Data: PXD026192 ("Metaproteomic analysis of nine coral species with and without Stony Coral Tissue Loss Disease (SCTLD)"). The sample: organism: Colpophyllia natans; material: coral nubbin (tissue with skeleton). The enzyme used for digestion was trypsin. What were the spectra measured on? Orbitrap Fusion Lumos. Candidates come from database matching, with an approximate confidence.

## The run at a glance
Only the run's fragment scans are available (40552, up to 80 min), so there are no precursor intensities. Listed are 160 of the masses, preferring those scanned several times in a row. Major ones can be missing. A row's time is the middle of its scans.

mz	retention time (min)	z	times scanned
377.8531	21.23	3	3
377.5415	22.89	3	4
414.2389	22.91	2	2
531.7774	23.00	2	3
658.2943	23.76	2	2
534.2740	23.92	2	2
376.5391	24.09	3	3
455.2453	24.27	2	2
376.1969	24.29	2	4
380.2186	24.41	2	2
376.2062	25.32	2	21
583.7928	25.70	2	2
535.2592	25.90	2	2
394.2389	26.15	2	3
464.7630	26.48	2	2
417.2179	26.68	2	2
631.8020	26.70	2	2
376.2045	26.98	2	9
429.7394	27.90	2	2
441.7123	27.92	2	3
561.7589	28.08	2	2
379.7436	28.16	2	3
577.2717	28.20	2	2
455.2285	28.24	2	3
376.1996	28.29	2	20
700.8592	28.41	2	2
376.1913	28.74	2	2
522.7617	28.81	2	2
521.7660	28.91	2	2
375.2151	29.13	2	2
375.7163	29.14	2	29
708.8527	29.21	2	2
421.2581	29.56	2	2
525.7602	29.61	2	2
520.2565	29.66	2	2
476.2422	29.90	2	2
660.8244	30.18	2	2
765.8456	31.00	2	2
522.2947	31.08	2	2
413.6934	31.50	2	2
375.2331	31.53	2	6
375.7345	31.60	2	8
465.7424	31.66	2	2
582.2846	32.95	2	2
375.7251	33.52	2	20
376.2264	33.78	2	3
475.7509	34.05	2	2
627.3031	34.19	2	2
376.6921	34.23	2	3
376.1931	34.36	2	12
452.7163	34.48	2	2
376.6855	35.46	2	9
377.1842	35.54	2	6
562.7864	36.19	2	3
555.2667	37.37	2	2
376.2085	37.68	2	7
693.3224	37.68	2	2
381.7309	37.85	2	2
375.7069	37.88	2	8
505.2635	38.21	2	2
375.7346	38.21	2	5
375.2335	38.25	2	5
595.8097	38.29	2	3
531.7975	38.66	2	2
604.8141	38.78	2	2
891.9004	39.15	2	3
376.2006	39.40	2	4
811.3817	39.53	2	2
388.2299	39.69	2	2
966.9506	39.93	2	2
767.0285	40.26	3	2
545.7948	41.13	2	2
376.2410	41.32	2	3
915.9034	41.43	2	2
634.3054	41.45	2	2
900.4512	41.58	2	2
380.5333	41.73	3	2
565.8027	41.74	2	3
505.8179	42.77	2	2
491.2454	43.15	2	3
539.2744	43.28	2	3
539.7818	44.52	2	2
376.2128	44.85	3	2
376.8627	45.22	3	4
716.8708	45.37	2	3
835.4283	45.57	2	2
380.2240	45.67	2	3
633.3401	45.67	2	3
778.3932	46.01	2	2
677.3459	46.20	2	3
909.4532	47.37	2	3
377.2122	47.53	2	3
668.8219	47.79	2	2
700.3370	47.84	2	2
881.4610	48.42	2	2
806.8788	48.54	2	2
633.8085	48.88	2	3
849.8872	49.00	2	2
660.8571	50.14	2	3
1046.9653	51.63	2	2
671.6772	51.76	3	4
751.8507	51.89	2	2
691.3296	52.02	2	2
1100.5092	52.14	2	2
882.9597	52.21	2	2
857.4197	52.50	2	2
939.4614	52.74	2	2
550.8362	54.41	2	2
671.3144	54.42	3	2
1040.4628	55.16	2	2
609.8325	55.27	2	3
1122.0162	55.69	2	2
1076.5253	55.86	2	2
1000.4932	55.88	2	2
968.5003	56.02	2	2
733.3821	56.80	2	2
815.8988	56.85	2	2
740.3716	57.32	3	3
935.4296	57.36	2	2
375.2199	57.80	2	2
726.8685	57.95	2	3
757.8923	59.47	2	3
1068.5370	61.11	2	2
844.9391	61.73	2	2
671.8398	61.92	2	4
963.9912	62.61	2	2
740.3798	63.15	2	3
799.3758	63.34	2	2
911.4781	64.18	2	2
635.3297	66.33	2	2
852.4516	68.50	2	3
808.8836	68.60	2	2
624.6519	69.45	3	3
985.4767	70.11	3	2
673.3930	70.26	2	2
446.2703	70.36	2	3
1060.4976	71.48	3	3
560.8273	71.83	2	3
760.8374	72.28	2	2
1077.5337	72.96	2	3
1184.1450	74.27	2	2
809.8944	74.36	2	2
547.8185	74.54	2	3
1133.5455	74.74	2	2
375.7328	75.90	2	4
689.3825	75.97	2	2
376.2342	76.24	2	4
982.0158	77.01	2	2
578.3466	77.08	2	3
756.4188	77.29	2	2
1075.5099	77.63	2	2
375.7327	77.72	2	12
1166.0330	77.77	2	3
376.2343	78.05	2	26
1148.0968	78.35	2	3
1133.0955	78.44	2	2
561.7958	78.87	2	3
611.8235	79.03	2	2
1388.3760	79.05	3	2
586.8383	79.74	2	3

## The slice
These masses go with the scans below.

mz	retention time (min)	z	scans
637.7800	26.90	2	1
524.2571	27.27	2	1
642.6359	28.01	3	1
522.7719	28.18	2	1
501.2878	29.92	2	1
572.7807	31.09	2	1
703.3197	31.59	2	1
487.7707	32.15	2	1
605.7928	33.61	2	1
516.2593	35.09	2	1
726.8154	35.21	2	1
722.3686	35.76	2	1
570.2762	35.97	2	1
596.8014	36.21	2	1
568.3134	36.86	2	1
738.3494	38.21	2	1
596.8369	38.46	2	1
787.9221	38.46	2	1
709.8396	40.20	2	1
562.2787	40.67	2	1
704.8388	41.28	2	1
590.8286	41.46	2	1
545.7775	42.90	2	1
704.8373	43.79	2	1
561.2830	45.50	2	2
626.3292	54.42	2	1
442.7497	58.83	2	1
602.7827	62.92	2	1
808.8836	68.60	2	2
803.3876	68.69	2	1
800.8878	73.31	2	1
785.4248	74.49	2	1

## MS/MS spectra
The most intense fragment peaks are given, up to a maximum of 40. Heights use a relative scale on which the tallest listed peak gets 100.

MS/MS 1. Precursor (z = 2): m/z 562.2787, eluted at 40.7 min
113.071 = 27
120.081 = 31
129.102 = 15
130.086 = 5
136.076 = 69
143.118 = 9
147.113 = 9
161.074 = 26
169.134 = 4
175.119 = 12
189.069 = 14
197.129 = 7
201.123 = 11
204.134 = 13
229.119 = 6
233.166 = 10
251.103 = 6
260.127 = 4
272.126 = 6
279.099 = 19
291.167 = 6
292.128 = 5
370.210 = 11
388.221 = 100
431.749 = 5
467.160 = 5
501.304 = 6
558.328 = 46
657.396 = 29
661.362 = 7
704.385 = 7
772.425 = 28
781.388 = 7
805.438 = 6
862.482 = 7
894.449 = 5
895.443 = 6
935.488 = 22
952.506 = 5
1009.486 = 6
Rank 1: GMYN[Deamidated]VGLPSGK, firm, 99%
Peak annotations:
y1 147.113
y2 204.134
y3 291.167
y4 388.221
y5 501.304
y6 558.328
y7 657.396
y8 772.425
y9 935.488
b2 189.069
b4 467.160
y1-H2O 129.102
y1-NH3 130.086
y4-H2O 370.210
a2 161.074
internal-YN[Deamidated]-CO 251.103
internal-N[Deamidated]VG 272.126
internal-YN[Deamidated] 279.099
imm Y 136.076

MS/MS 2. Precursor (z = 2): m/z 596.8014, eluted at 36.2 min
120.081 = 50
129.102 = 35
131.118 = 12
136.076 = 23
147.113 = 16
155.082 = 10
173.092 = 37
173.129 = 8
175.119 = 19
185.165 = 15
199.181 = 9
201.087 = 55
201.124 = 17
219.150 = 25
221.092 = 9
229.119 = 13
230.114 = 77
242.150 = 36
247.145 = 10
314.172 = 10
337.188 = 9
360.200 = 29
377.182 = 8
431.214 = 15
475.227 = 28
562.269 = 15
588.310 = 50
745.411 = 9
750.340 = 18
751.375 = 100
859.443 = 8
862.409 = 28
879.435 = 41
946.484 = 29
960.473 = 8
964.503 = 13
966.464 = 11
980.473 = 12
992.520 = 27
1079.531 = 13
Rank 1: AELQYLDNAR, firm, 99%
Peak annotations:
y1 175.119
y3 360.200
y4 475.227
y5 588.310
y6 751.375
y7 879.435
y8 992.520
b2 201.087
b3 314.172
y7-NH3 862.409
y7-H2O++ 431.214
a2 173.092
internal-LD-CO 201.124
internal-LD 229.119
internal-LQ 242.150
imm Y 136.076

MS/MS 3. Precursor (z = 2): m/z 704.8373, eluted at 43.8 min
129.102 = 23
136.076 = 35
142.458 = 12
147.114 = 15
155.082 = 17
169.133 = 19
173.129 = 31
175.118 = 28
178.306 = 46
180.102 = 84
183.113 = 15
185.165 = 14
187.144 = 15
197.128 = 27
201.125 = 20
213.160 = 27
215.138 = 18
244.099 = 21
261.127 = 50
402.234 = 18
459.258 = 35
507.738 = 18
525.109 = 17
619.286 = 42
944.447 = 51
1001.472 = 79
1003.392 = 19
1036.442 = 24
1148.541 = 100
Rank 1: IM[Oxidation]FGPDIC[Carbamidomethyl]GPGTK, firm, 99%
Peak annotations:
y1 147.114
y4 402.234
y5 459.258
y6 619.286
y9 944.447
y10 1001.472
y11 1148.541
b2 261.127
y1-H2O 129.102
b2-CH4SO 197.128
internal-GP 155.082

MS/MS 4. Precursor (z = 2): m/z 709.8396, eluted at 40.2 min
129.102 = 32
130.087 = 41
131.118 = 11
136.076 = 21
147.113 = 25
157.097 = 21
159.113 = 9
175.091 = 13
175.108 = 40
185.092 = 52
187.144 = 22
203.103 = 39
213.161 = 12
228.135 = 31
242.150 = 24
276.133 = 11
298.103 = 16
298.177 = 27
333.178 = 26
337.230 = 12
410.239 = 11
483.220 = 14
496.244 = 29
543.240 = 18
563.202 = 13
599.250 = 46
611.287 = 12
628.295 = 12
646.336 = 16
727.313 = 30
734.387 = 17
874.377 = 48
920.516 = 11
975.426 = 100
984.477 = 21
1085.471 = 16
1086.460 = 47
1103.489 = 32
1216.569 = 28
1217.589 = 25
Rank 1: TTLQTFQCYGEK, firm, 99%
Peak annotations:
y1 147.113
y3 333.178
y4 496.244
y5 599.250
y6 727.313
y7 874.377
y8 975.426
y9 1103.489
y10 1216.569
b2 203.103
y1-H2O 129.102
y1-NH3 130.087
y9-H2O 1085.471
y9-NH3 1086.460
y9-H2O++ 543.240
b2-H2O 185.092
b3-H2O 298.177
a2 175.108
internal-LQ 242.150
internal-FQ 276.133
imm Y 136.076

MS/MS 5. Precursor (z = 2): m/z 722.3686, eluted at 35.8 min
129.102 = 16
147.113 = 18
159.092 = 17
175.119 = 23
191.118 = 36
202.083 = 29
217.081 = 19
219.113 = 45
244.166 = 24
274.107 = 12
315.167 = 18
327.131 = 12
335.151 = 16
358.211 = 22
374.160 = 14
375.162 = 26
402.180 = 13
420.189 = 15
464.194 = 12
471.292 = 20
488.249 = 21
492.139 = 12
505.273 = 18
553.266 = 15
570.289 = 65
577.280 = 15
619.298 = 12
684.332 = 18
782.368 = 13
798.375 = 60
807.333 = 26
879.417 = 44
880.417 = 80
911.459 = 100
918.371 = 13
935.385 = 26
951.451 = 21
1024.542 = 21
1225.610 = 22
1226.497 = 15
Rank 1: FASNIINNPDNPK, firm, 99%
Peak annotations:
y1 147.113
y2 244.166
y3 358.211
y5 570.289
y6 684.332
y7 798.375
y8 911.459
y9 1024.542
y11 1225.610
b2 219.113
b4 420.189
y1-H2O 129.102
y5-NH3 553.266
b4-H2O 402.180
a2 191.118
internal-SN 202.083
internal-SNI 315.167
internal-NPD 327.131

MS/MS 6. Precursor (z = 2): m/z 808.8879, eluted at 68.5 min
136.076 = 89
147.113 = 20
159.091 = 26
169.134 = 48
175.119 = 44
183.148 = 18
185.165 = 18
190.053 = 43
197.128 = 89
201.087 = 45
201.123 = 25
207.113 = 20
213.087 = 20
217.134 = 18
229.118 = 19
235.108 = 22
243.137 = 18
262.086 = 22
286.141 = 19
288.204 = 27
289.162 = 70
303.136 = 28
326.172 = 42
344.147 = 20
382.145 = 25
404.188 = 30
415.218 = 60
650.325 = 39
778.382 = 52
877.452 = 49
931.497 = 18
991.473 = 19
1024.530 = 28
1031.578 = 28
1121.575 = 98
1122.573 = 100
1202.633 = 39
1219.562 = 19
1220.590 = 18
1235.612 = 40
Rank 1: AYM[Oxidation]NPFVQFVDGGR, good, 90%
Peak annotations:
y1 175.119
y3 289.162
y4 404.188
y6 650.325
y7 778.382
y8 877.452
y9 1024.530
y10 1121.575
y11 1235.612
b2 235.108
b3 382.145
a2 207.113
internal-M[Oxidation]N 262.086
imm Y 136.076
y10 isotope 1122.573

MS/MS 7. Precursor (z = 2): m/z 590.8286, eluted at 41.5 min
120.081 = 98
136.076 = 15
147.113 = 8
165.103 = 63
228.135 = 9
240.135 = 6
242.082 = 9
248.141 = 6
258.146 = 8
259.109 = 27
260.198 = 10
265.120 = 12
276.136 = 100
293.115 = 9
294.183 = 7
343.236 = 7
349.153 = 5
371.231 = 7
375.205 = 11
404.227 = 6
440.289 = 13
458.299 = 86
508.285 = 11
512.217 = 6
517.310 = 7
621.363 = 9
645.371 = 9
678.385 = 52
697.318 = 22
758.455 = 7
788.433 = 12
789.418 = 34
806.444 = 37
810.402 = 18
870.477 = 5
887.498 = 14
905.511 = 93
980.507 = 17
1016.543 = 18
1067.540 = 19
Rank 1: FNIQGYPTIK, good, 90%
Peak annotations:
y1 147.113
y2 260.198
y4 458.299
y5 621.363
y6 678.385
y7 806.444
b3 375.205
y3-H2O 343.236
y4-H2O 440.289
y7-H2O 788.433
y7-NH3 789.418
y9-NH3 1016.543
y9-H2O++ 508.285
internal-NI 228.135
internal-QGY 349.153
imm F 120.081
imm Y 136.076
Probably co-isolated: ISGLIYEETR (2+), giving b3 258.146, b4 371.231, y5 697.318, y6 810.402, y8 980.507, y9 1067.540

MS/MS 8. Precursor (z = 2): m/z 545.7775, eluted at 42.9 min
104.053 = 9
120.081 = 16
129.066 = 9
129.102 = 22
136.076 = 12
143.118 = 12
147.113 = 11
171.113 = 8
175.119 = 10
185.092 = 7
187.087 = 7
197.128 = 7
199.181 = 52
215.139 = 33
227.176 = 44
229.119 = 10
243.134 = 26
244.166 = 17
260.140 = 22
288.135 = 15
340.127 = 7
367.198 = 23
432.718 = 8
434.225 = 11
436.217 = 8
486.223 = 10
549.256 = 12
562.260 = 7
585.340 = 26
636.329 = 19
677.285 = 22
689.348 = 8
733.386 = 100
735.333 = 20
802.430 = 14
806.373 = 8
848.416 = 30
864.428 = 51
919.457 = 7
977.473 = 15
Rank 1: LELWDSAEK, firm, 98%
Peak annotations:
y1 147.113
y4 434.225
y5 549.256
y6 735.333
y7 848.416
b2 243.134
y1-H2O 129.102
a2 215.139

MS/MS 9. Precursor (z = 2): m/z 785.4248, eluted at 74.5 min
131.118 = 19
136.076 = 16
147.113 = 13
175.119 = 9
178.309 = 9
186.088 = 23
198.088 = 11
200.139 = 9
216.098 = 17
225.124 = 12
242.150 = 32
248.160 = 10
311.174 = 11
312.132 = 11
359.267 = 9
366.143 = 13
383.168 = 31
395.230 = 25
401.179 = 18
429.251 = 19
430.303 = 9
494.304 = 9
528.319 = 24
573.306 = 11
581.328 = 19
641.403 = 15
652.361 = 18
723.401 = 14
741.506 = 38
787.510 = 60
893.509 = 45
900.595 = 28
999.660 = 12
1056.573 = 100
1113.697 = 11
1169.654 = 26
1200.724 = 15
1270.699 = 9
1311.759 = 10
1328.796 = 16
Rank 1: ANNTIYGLAASVFTK, good, 90%
Peak annotations:
y1 147.113
y2 248.160
y3 395.230
y4 494.304
y5 581.328
y6 652.361
y7 723.401
y9 893.509
y10 1056.573
y11 1169.654
y12 1270.699
b2 186.088
b4 401.179
b4-H2O 383.168
internal-NT-H2O 198.088
internal-NT 216.098
internal-GLA 242.150
imm Y 136.076

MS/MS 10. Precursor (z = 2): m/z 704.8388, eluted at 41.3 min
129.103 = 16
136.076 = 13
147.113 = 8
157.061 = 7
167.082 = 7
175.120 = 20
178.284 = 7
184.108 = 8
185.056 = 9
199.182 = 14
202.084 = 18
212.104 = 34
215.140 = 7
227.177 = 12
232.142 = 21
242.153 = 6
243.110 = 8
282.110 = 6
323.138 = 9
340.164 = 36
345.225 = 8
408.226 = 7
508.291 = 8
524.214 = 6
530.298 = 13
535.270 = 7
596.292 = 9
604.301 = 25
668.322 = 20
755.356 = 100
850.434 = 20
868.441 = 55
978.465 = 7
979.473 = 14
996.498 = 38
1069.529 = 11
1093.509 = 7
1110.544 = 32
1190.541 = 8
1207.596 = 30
Rank 1: SNPNQLSC[Carbamidomethyl]YLGR, firm, 99%
Peak annotations:
y1 175.120
y2 232.142
y3 345.225
y4 508.291
y5 668.322
y6 755.356
y7 868.441
y8 996.498
y9 1110.544
y10 1207.596
y10++ 604.301
b2 202.084
y7-H2O 850.434
y8-NH3 979.473
y9-NH3 1093.509
b2-NH3 185.056
b3-NH3 282.110
b5-NH3 524.214
internal-NP-CO 184.108
internal-NP 212.104
internal-QL 242.153
internal-NQ 243.110
internal-PNQ 340.164
imm Y 136.076

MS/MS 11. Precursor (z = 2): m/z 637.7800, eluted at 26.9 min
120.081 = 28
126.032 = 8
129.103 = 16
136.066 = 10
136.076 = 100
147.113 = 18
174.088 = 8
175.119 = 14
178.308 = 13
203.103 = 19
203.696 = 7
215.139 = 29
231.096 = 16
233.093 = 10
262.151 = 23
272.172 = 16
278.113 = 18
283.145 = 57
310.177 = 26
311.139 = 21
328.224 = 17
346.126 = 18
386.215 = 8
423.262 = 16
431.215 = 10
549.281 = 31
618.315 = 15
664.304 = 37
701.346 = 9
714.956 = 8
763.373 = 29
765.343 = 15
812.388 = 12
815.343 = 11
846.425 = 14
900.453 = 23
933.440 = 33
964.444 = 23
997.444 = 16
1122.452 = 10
Rank 1: YNSM[Oxidation]VDYNPR, firm, 99%
Peak annotations:
y1 175.119
y2 272.172
y3 386.215
y4 549.281
y5 664.304
y6 763.373
y8 997.444
b2 278.113
y8-CH4SO 933.440
imm Y 136.076

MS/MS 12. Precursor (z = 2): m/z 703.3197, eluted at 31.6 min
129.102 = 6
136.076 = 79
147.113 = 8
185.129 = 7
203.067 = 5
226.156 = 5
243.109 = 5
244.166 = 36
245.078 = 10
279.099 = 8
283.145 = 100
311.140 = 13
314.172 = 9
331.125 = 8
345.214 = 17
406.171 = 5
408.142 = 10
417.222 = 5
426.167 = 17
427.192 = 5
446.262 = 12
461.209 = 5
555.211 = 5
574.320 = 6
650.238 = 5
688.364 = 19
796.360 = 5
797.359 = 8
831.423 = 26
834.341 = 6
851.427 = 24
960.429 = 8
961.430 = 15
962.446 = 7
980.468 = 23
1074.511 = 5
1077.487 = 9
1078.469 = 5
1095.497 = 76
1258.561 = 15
Rank 1: FYDEYNQTTPK, firm, 99%
Peak annotations:
y1 147.113
y2 244.166
y3 345.214
y4 446.262
y5 574.320
y6 688.364
y7 851.427
y8 980.468
y9 1095.497
y10 1258.561
b2 311.140
b3 426.167
b4 555.211
y1-H2O 129.102
y2-H2O 226.156
y9-H2O 1077.487
y9-NH3 1078.469
a2 283.145
internal-NQ 243.109
internal-DE 245.078
internal-YD 279.099
internal-YNQ 406.171
internal-YDE 408.142
imm Y 136.076

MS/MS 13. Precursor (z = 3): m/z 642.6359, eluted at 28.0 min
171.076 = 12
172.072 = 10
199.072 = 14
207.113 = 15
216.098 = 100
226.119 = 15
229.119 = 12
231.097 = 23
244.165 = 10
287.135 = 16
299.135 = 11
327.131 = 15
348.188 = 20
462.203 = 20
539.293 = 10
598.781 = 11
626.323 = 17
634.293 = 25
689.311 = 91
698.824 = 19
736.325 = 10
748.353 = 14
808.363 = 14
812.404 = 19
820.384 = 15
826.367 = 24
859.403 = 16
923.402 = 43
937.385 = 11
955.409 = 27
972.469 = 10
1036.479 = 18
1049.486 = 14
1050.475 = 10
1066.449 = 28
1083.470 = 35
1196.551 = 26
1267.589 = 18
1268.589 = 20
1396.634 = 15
Rank 1: TNAGSVEAIQEHPEDSNK, firm, 99%
Peak annotations:
y3 348.188
y6 689.311
y7 826.367
y8 955.409
y9 1083.470
y10 1196.551
y10++ 598.781
y11 1267.589
y11++ 634.293
y12 1396.634
y12++ 698.824
y13++ 748.353
y15++ 820.384
b2 216.098
b3 287.135
y7-H2O 808.363
y9-NH3 1066.449
b2-NH3 199.072
b4-NH3 327.131
internal-VE 229.119
y11 isotope 1268.589

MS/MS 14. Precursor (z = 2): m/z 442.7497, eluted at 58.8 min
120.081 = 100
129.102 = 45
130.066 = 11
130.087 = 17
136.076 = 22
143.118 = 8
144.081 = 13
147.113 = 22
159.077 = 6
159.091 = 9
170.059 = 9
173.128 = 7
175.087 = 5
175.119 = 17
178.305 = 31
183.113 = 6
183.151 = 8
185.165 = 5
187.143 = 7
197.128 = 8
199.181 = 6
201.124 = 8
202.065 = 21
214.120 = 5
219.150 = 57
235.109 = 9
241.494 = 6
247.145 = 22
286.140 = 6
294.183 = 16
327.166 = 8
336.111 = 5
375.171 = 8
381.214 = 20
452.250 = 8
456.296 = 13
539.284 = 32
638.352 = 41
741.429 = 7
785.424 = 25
Rank 1: VFVSASFK, firm, 99%
Peak annotations:
y1 147.113
y2 294.183
y3 381.214
y4 452.250
y5 539.284
y6 638.352
y7 785.424
b2 247.145
y1-H2O 129.102
y1-NH3 130.087
a2 219.150
internal-SA 159.077
internal-SF 235.109
imm F 120.081

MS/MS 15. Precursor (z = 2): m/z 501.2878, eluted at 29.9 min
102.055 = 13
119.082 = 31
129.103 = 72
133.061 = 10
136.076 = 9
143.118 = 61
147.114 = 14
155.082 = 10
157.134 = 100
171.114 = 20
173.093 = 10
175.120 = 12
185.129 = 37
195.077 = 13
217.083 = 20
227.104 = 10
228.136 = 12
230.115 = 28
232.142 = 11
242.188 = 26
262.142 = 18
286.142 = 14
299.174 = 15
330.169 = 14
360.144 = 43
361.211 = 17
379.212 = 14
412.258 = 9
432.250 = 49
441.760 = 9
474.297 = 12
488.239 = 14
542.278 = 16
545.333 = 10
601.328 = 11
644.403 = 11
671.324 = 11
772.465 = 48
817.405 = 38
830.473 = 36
Rank 1: TQANLLVDK, firm, 99%
Peak annotations:
y1 147.114
y2 262.142
y3 361.211
y4 474.297
y7 772.465
b2 230.115
y1-H2O 129.103
y8-H2O++ 441.760

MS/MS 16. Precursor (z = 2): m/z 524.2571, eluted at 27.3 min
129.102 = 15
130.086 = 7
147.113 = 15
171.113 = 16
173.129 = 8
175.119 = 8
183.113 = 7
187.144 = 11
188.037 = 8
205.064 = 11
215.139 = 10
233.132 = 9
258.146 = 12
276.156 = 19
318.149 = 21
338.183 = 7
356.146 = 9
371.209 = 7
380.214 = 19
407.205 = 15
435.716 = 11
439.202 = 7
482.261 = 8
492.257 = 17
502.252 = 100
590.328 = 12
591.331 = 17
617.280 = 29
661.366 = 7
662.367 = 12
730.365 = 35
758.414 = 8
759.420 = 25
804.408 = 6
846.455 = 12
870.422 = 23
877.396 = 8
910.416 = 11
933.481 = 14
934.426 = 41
Rank 1: LGM[Oxidation]IDPEEK, firm, 99%
Peak annotations:
y1 147.113
y2 276.156
y4 502.252
y5 617.280
y6 730.365
y7 877.396
y7++ 439.202
y8 934.426
b2 171.113
b3 318.149
y1-H2O 129.102
y1-NH3 130.086
y2-H2O 258.146
y7-CH4SO++ 407.205
y8-CH4SO 870.422
b5-CH4SO 482.261
precursor-CH4SO++ 492.257
internal-GM[Oxidation] 205.064
internal-PEE 356.146

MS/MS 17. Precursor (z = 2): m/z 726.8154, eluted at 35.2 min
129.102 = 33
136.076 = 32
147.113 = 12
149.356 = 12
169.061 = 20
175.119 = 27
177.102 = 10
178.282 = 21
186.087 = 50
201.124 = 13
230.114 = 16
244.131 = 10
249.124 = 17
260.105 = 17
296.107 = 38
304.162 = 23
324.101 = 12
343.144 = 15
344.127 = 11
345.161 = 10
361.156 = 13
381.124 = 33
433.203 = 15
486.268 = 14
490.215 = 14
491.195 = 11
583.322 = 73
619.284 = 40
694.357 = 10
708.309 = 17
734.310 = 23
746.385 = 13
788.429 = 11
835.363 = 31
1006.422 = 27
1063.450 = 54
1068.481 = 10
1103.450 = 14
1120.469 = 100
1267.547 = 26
Rank 1: ANFGGGNTDWEER, firm, 99%
Peak annotations:
y1 175.119
y2 304.162
y3 433.203
y4 619.284
y5 734.310
y6 835.363
y8 1006.422
y9 1063.450
y10 1120.469
y11 1267.547
b2 186.087
y10-NH3 1103.450
b2-NH3 169.061

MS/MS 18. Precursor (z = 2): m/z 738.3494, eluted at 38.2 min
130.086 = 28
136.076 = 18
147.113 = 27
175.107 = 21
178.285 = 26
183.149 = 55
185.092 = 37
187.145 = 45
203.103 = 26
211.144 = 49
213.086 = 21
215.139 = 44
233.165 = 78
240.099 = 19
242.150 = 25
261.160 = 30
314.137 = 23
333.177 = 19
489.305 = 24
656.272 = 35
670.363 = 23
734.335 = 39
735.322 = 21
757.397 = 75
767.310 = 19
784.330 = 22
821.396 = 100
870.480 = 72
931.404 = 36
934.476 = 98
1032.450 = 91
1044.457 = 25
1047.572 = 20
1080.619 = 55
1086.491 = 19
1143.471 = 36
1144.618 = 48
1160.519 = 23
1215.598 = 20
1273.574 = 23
Compared with scan 4, the neutral mass is about 57.02 Da heavier. The peaks in common include scan 4's b2, y1 and y3. Moved by the same mass: scan 4's y5 to 656.272, y6 to 784.330, y7 to 931.404, y8 to 1032.450.
Rank 1: TTLQTFQC[Carbamidomethyl]YGEK, firm, 99%
Peak annotations:
y1 147.113
y3 333.177
y5 656.272
y6 784.330
y7 931.404
y8 1032.450
b2 203.103
y1-NH3 130.086
y6-NH3 767.310
y9-NH3 1143.471
b2-H2O 185.092
a2 175.107
imm Y 136.076

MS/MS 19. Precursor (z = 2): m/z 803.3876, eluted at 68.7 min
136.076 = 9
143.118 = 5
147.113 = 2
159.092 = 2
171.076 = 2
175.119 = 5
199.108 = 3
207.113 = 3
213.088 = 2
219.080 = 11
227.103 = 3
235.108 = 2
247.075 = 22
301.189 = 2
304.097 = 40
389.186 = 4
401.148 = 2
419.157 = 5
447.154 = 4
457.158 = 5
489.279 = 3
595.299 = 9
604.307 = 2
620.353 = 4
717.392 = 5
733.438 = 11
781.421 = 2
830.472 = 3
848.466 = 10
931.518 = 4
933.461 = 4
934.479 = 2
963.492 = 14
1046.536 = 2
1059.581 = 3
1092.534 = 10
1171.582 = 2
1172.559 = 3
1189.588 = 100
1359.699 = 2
Rank 1: DMGIPEDDINALFR, firm, 99%
Peak annotations:
y1 175.119
y5 620.353
y6 733.438
y7 848.466
y8 963.492
y9 1092.534
y10 1189.588
y10++ 595.299
y12 1359.699
b2 247.075
b3 304.097
y4-NH3 489.279
y10-H2O 1171.582
y10-NH3 1172.559
a2 219.080
internal-PE-CO 199.108
internal-PE 227.103
internal-PEDD 457.158

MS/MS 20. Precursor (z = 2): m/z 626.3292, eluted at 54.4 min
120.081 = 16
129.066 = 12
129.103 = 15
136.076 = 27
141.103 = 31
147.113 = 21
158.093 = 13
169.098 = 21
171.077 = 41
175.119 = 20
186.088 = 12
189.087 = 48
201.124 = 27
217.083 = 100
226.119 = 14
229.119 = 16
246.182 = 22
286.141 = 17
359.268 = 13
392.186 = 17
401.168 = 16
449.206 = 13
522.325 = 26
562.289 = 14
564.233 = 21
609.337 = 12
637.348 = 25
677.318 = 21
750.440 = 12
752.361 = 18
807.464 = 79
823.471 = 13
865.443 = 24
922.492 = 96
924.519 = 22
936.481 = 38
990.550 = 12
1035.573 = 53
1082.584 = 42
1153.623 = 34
Rank 1: TDLDGLDYIVK, firm, 99%
Peak annotations:
y1 147.113
y2 246.182
y3 359.268
y4 522.325
y6 750.440
y7 807.464
y8 922.492
y9 1035.573
b2 217.083
y1-H2O 129.103
a2 189.087
internal-DL-CO 201.124
internal-DL 229.119
internal-LDG 286.141
internal-LDY 392.186
internal-DLDG 401.168
internal-GLDY 449.206
imm Y 136.076

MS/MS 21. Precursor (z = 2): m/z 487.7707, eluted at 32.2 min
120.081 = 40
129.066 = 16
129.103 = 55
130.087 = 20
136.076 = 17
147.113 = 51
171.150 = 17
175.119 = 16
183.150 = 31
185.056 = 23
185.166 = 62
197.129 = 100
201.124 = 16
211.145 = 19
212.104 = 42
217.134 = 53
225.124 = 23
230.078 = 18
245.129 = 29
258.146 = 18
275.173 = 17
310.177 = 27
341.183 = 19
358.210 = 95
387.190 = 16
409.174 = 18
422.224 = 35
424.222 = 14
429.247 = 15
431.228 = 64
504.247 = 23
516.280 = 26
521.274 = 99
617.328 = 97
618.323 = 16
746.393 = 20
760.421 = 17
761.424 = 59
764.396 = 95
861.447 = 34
Rank 1: LPFTSAPNK, firm, 99%
Peak annotations:
y1 147.113
y4 429.247
y5 516.280
y7 764.396
y8 861.447
y8++ 431.228
b2 211.145
b3 358.210
b6 617.328
y1-H2O 129.103
y1-NH3 130.087
y3-NH3 341.183
y8-H2O++ 422.224
a2 183.150
internal-PN 212.104
internal-PF-CO 217.134
internal-PF 245.129
internal-PFTSA 504.247
imm F 120.081

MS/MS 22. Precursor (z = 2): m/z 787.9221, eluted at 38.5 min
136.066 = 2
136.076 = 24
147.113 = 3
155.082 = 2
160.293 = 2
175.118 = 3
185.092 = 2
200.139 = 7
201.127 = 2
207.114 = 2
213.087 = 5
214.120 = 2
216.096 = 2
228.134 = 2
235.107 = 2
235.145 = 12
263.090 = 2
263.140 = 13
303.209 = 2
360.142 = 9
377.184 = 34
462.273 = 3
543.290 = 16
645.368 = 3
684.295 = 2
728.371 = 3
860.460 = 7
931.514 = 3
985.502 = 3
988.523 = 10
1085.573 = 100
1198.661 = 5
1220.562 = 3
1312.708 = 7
Rank 1: YVNLPGASQGNVVTR, firm, 99%
Peak annotations:
y1 175.118
y6 645.368
y8 860.460
y10 988.523
y11 1085.573
y11++ 543.290
y12 1198.661
y13 1312.708
b2 263.140
b3 377.184
a2 235.145
internal-PG 155.082
internal-NL-CO 200.139
internal-VN 214.120
internal-NL 228.134
imm Y 136.076

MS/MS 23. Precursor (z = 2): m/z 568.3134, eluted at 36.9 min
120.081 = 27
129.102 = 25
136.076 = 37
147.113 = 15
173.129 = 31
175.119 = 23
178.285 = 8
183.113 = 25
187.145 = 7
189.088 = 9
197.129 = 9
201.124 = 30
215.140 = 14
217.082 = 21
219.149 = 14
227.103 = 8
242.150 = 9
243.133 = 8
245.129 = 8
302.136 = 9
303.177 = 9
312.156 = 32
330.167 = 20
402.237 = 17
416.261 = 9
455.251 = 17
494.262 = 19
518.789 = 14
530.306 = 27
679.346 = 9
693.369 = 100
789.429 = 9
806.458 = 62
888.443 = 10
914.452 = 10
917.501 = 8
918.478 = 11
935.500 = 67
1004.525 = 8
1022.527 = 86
Rank 1: ISEIYNIQR, firm, 99%
Peak annotations:
y1 175.119
y2 303.177
y3 416.261
y4 530.306
y5 693.369
y6 806.458
y7 935.500
y8 1022.527
b2 201.124
b3 330.167
y6-NH3 789.429
y7-NH3 918.478
y8-H2O 1004.525
b2-H2O 183.113
b3-H2O 312.156
a2 173.129
internal-SE-CO 189.088
internal-EI-CO 215.140
internal-SE 217.082
internal-IQ 242.150
internal-EI 243.133
imm Y 136.076

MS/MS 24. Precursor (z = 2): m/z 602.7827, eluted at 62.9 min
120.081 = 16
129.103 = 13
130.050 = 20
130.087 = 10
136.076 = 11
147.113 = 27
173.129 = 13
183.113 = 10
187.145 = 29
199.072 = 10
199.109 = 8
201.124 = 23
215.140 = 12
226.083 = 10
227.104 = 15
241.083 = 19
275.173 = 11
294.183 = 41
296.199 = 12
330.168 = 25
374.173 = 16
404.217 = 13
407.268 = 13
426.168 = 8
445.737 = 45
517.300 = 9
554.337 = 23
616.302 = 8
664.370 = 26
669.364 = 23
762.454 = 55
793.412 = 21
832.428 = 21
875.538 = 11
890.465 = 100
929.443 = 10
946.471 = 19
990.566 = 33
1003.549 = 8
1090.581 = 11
Rank 1: [Acetyl]-SENYDFLFK, firm, 99%
Peak annotations:
y1 147.113
y2 294.183
y3 407.268
y4 554.337
y5 669.364
y6 832.428
y7 946.471
b1 130.050
y1-H2O 129.103
y1-NH3 130.087
y7-NH3 929.443
b2-H2O 241.083
internal-YDF 426.168
imm F 120.081
imm Y 136.076

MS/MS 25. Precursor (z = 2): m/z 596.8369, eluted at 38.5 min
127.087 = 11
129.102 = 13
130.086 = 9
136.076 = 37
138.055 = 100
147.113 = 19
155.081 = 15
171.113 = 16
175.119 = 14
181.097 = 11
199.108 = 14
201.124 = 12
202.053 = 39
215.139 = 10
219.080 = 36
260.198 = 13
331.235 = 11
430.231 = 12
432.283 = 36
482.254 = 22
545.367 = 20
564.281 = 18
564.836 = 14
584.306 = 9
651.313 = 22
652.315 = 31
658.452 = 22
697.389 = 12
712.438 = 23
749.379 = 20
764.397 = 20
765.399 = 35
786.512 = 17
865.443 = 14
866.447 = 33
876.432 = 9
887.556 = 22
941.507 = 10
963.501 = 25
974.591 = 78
Rank 1: AM[Oxidation]STQLITAIK, firm, 99%
Peak annotations:
y1 147.113
y2 260.198
y3 331.235
y4 432.283
y5 545.367
y6 658.452
y7 786.512
y8 887.556
y9 974.591
b2 219.080
y1-H2O 129.102
y1-NH3 130.086
b2-CH4SO 155.081
b6-CH4SO 584.306
b7-CH4SO 697.389
precursor-CH4SO++ 564.836
internal-STQL 430.231

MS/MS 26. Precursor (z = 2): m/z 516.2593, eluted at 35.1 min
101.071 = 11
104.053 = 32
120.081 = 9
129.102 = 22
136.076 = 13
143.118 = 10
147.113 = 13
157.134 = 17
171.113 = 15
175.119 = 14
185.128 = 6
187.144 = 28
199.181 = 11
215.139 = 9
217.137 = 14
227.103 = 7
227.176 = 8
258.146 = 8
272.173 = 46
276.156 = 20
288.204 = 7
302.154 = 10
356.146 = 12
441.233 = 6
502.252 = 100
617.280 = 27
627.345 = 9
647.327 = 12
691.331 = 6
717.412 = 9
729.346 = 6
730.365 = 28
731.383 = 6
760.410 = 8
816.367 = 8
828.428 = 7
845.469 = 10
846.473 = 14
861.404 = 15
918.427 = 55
Against scan 16, the neutral mass is about 16.00 Da lighter. Shared peaks include scan 16's b2, y1, y2, y4, y5 and y6. Moved by the same mass: scan 16's b3 to 302.154, y7 to 861.404, y8 to 918.427.
Rank 1: LGMIDPEEK, firm, 99%
Peak annotations:
y1 147.113
y2 276.156
y4 502.252
y5 617.280
y6 730.365
y7 861.404
y8 918.427
b2 171.113
b3 302.154
y1-H2O 129.102
y2-H2O 258.146
a2 143.118
internal-PE 227.103
internal-PEE 356.146
imm M 104.053

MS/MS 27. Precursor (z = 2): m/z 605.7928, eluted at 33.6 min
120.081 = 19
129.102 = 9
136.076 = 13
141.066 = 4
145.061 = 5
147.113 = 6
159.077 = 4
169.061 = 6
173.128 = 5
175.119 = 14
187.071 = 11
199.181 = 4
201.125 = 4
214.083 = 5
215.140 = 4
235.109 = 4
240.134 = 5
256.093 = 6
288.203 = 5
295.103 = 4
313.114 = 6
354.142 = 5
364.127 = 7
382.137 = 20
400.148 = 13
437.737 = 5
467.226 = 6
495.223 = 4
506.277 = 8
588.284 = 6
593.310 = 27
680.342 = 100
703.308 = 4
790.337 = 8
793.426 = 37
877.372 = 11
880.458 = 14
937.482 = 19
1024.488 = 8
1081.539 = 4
Rank 1: EGSGSISSSMLR, firm, 99%
Peak annotations:
y1 175.119
y2 288.203
y4 506.277
y5 593.310
y6 680.342
y7 793.426
y8 880.458
y9 937.482
y11 1081.539
b2 187.071
b2-H2O 169.061
b3-H2O 256.093
b4-H2O 313.114
b5-H2O 400.148
a2 159.077
internal-GS 145.061
internal-SI-CO 173.128
internal-SI 201.125

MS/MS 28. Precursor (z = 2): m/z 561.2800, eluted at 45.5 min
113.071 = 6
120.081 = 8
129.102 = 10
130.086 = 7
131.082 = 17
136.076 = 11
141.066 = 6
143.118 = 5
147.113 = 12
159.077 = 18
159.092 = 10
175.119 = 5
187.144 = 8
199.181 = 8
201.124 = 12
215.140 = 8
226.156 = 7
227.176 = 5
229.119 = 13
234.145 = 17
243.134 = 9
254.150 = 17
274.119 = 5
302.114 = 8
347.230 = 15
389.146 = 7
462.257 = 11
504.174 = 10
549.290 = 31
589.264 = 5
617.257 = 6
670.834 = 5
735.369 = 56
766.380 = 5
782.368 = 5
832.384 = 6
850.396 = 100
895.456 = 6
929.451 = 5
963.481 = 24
Rank 1: GTIDWSDLSK, firm, 99%
Peak annotations:
y1 147.113
y2 234.145
y3 347.230
y4 462.257
y5 549.290
y6 735.369
y7 850.396
y8 963.481
b2 159.077
y1-H2O 129.102
y1-NH3 130.086
y7-H2O 832.384
b2-H2O 141.066
b3-H2O 254.150
a2 131.082
internal-TI-CO 187.144
internal-LS 201.124
internal-TI 215.140
internal-ID 229.119
internal-WS 274.119
internal-DW 302.114
internal-DWS 389.146
internal-DWSD 504.174
imm W 159.092

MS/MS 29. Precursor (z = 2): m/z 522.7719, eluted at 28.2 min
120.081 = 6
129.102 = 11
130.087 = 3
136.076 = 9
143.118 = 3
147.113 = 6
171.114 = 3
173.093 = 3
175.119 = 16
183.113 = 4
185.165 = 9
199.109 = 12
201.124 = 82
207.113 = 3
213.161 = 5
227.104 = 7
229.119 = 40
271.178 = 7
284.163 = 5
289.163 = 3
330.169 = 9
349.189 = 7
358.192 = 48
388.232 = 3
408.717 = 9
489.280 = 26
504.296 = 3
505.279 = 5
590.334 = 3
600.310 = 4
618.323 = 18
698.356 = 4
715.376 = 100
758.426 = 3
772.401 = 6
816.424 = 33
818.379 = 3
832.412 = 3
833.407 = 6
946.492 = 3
Rank 1: DITPETVNR, firm, 99%
Peak annotations:
y1 175.119
y2 289.163
y3 388.232
y4 489.280
y5 618.323
y6 715.376
y6++ 358.192
y7 816.424
y7++ 408.717
b2 229.119
b3 330.169
y5-H2O 600.310
y6-NH3 698.356
y6-H2O++ 349.189
a2 201.124
internal-TP-CO 171.114
internal-TP 199.109
internal-PE 227.104

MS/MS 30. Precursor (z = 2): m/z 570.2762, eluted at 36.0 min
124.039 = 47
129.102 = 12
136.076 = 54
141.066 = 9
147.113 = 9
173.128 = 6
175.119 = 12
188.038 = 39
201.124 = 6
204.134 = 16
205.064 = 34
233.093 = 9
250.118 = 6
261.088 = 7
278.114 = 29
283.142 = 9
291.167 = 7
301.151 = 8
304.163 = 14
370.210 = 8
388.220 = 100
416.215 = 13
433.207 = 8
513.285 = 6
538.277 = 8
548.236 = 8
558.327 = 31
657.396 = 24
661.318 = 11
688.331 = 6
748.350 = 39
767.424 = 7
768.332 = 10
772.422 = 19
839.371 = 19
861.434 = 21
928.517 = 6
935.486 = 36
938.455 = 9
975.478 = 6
Compared with scan 1, the neutral mass is about 16.00 Da heavier. The peaks in common include that scan's y1, y2, y3, y4, y6, y7, y8 and y9. Shifted by that mass: that scan's b2 to 205.064.
Rank 1: GM[Oxidation]YN[Deamidated]VGLPSGK, firm, 99%
Peak annotations:
y1 147.113
y2 204.134
y3 291.167
y4 388.220
y6 558.327
y7 657.396
y8 772.422
y9 935.486
b2 205.064
y1-H2O 129.102
y4-H2O 370.210
b2-CH4SO 141.066
b7-CH4SO 688.331
precursor-CH4SO++ 538.277
imm Y 136.076

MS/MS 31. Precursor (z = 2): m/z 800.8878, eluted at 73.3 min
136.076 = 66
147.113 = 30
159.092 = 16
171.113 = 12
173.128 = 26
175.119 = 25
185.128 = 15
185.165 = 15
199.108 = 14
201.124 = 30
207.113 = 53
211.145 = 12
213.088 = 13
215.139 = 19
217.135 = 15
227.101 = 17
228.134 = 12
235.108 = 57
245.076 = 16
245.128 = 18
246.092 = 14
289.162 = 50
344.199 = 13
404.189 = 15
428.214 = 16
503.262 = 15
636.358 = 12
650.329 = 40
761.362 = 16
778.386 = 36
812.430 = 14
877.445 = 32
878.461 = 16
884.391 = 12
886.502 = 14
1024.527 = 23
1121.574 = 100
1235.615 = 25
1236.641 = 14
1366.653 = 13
Against scan 6, the neutral mass is about 16.00 Da lighter. The peaks in common include scan 6's y3, y4, y6, y7, y8, y9, y10 and y11.
Rank 1: AYMNPFVQFVDGGR, firm, 99%
Peak annotations:
y1 175.119
y3 289.162
y4 404.189
y5 503.262
y6 650.329
y7 778.386
y8 877.445
y9 1024.527
y10 1121.574
y11 1235.615
y12 1366.653
b2 235.108
y7-NH3 761.362
a2 207.113
internal-PF-CO 217.135
internal-VQ 228.134
internal-PF 245.128
internal-MN 246.092
internal-PFV 344.199
imm Y 136.076

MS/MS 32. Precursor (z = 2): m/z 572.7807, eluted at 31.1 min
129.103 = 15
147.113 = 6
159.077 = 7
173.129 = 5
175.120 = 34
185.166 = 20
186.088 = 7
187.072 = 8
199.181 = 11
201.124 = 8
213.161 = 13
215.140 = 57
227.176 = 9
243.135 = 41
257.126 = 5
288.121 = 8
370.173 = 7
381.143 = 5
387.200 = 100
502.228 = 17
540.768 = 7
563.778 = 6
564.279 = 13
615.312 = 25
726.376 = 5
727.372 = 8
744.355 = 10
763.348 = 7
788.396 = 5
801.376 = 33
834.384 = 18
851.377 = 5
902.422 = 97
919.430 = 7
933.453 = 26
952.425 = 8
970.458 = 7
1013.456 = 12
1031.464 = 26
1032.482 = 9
Rank 1: IETGELDPDR, firm, 99%
Peak annotations:
y1 175.120
y3 387.200
y4 502.228
y5 615.312
y6 744.355
y7 801.376
y8 902.422
y9 1031.464
b2 243.135
y3-NH3 370.173
y9-H2O 1013.456
b9-H2O 952.425
a2 215.140
precursor-H2O++ 563.778
internal-TG 159.077
internal-GE 187.072
internal-ETG 288.121

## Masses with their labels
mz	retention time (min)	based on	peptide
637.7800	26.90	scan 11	YNSM[Oxidation]VDYNPR
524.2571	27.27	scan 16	LGM[Oxidation]IDPEEK
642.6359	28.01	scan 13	TNAGSVEAIQEHPEDSNK
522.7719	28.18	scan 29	DITPETVNR
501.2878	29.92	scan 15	TQANLLVDK
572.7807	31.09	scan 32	IETGELDPDR
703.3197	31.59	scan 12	FYDEYNQTTPK
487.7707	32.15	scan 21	LPFTSAPNK
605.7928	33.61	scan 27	EGSGSISSSMLR
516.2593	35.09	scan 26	LGMIDPEEK
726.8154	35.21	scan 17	ANFGGGNTDWEER
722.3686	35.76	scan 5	FASNIINNPDNPK
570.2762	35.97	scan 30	GM[Oxidation]YN[Deamidated]VGLPSGK
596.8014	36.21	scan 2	AELQYLDNAR
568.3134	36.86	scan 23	ISEIYNIQR
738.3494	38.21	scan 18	TTLQTFQC[Carbamidomethyl]YGEK
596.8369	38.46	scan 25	AM[Oxidation]STQLITAIK
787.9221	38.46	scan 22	YVNLPGASQGNVVTR
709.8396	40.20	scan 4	TTLQTFQCYGEK
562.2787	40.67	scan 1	GMYN[Deamidated]VGLPSGK
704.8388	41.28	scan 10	SNPNQLSC[Carbamidomethyl]YLGR
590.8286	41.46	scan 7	FNIQGYPTIK
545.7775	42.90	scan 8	LELWDSAEK
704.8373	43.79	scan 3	IM[Oxidation]FGPDIC[Carbamidomethyl]GPGTK
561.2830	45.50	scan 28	GTIDWSDLSK
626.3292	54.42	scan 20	TDLDGLDYIVK
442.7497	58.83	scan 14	VFVSASFK
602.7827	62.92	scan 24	[Acetyl]-SENYDFLFK
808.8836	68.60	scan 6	AYM[Oxidation]NPFVQFVDGGR
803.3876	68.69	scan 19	DMGIPEDDINALFR
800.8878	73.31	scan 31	AYMNPFVQFVDGGR
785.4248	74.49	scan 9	ANNTIYGLAASVFTK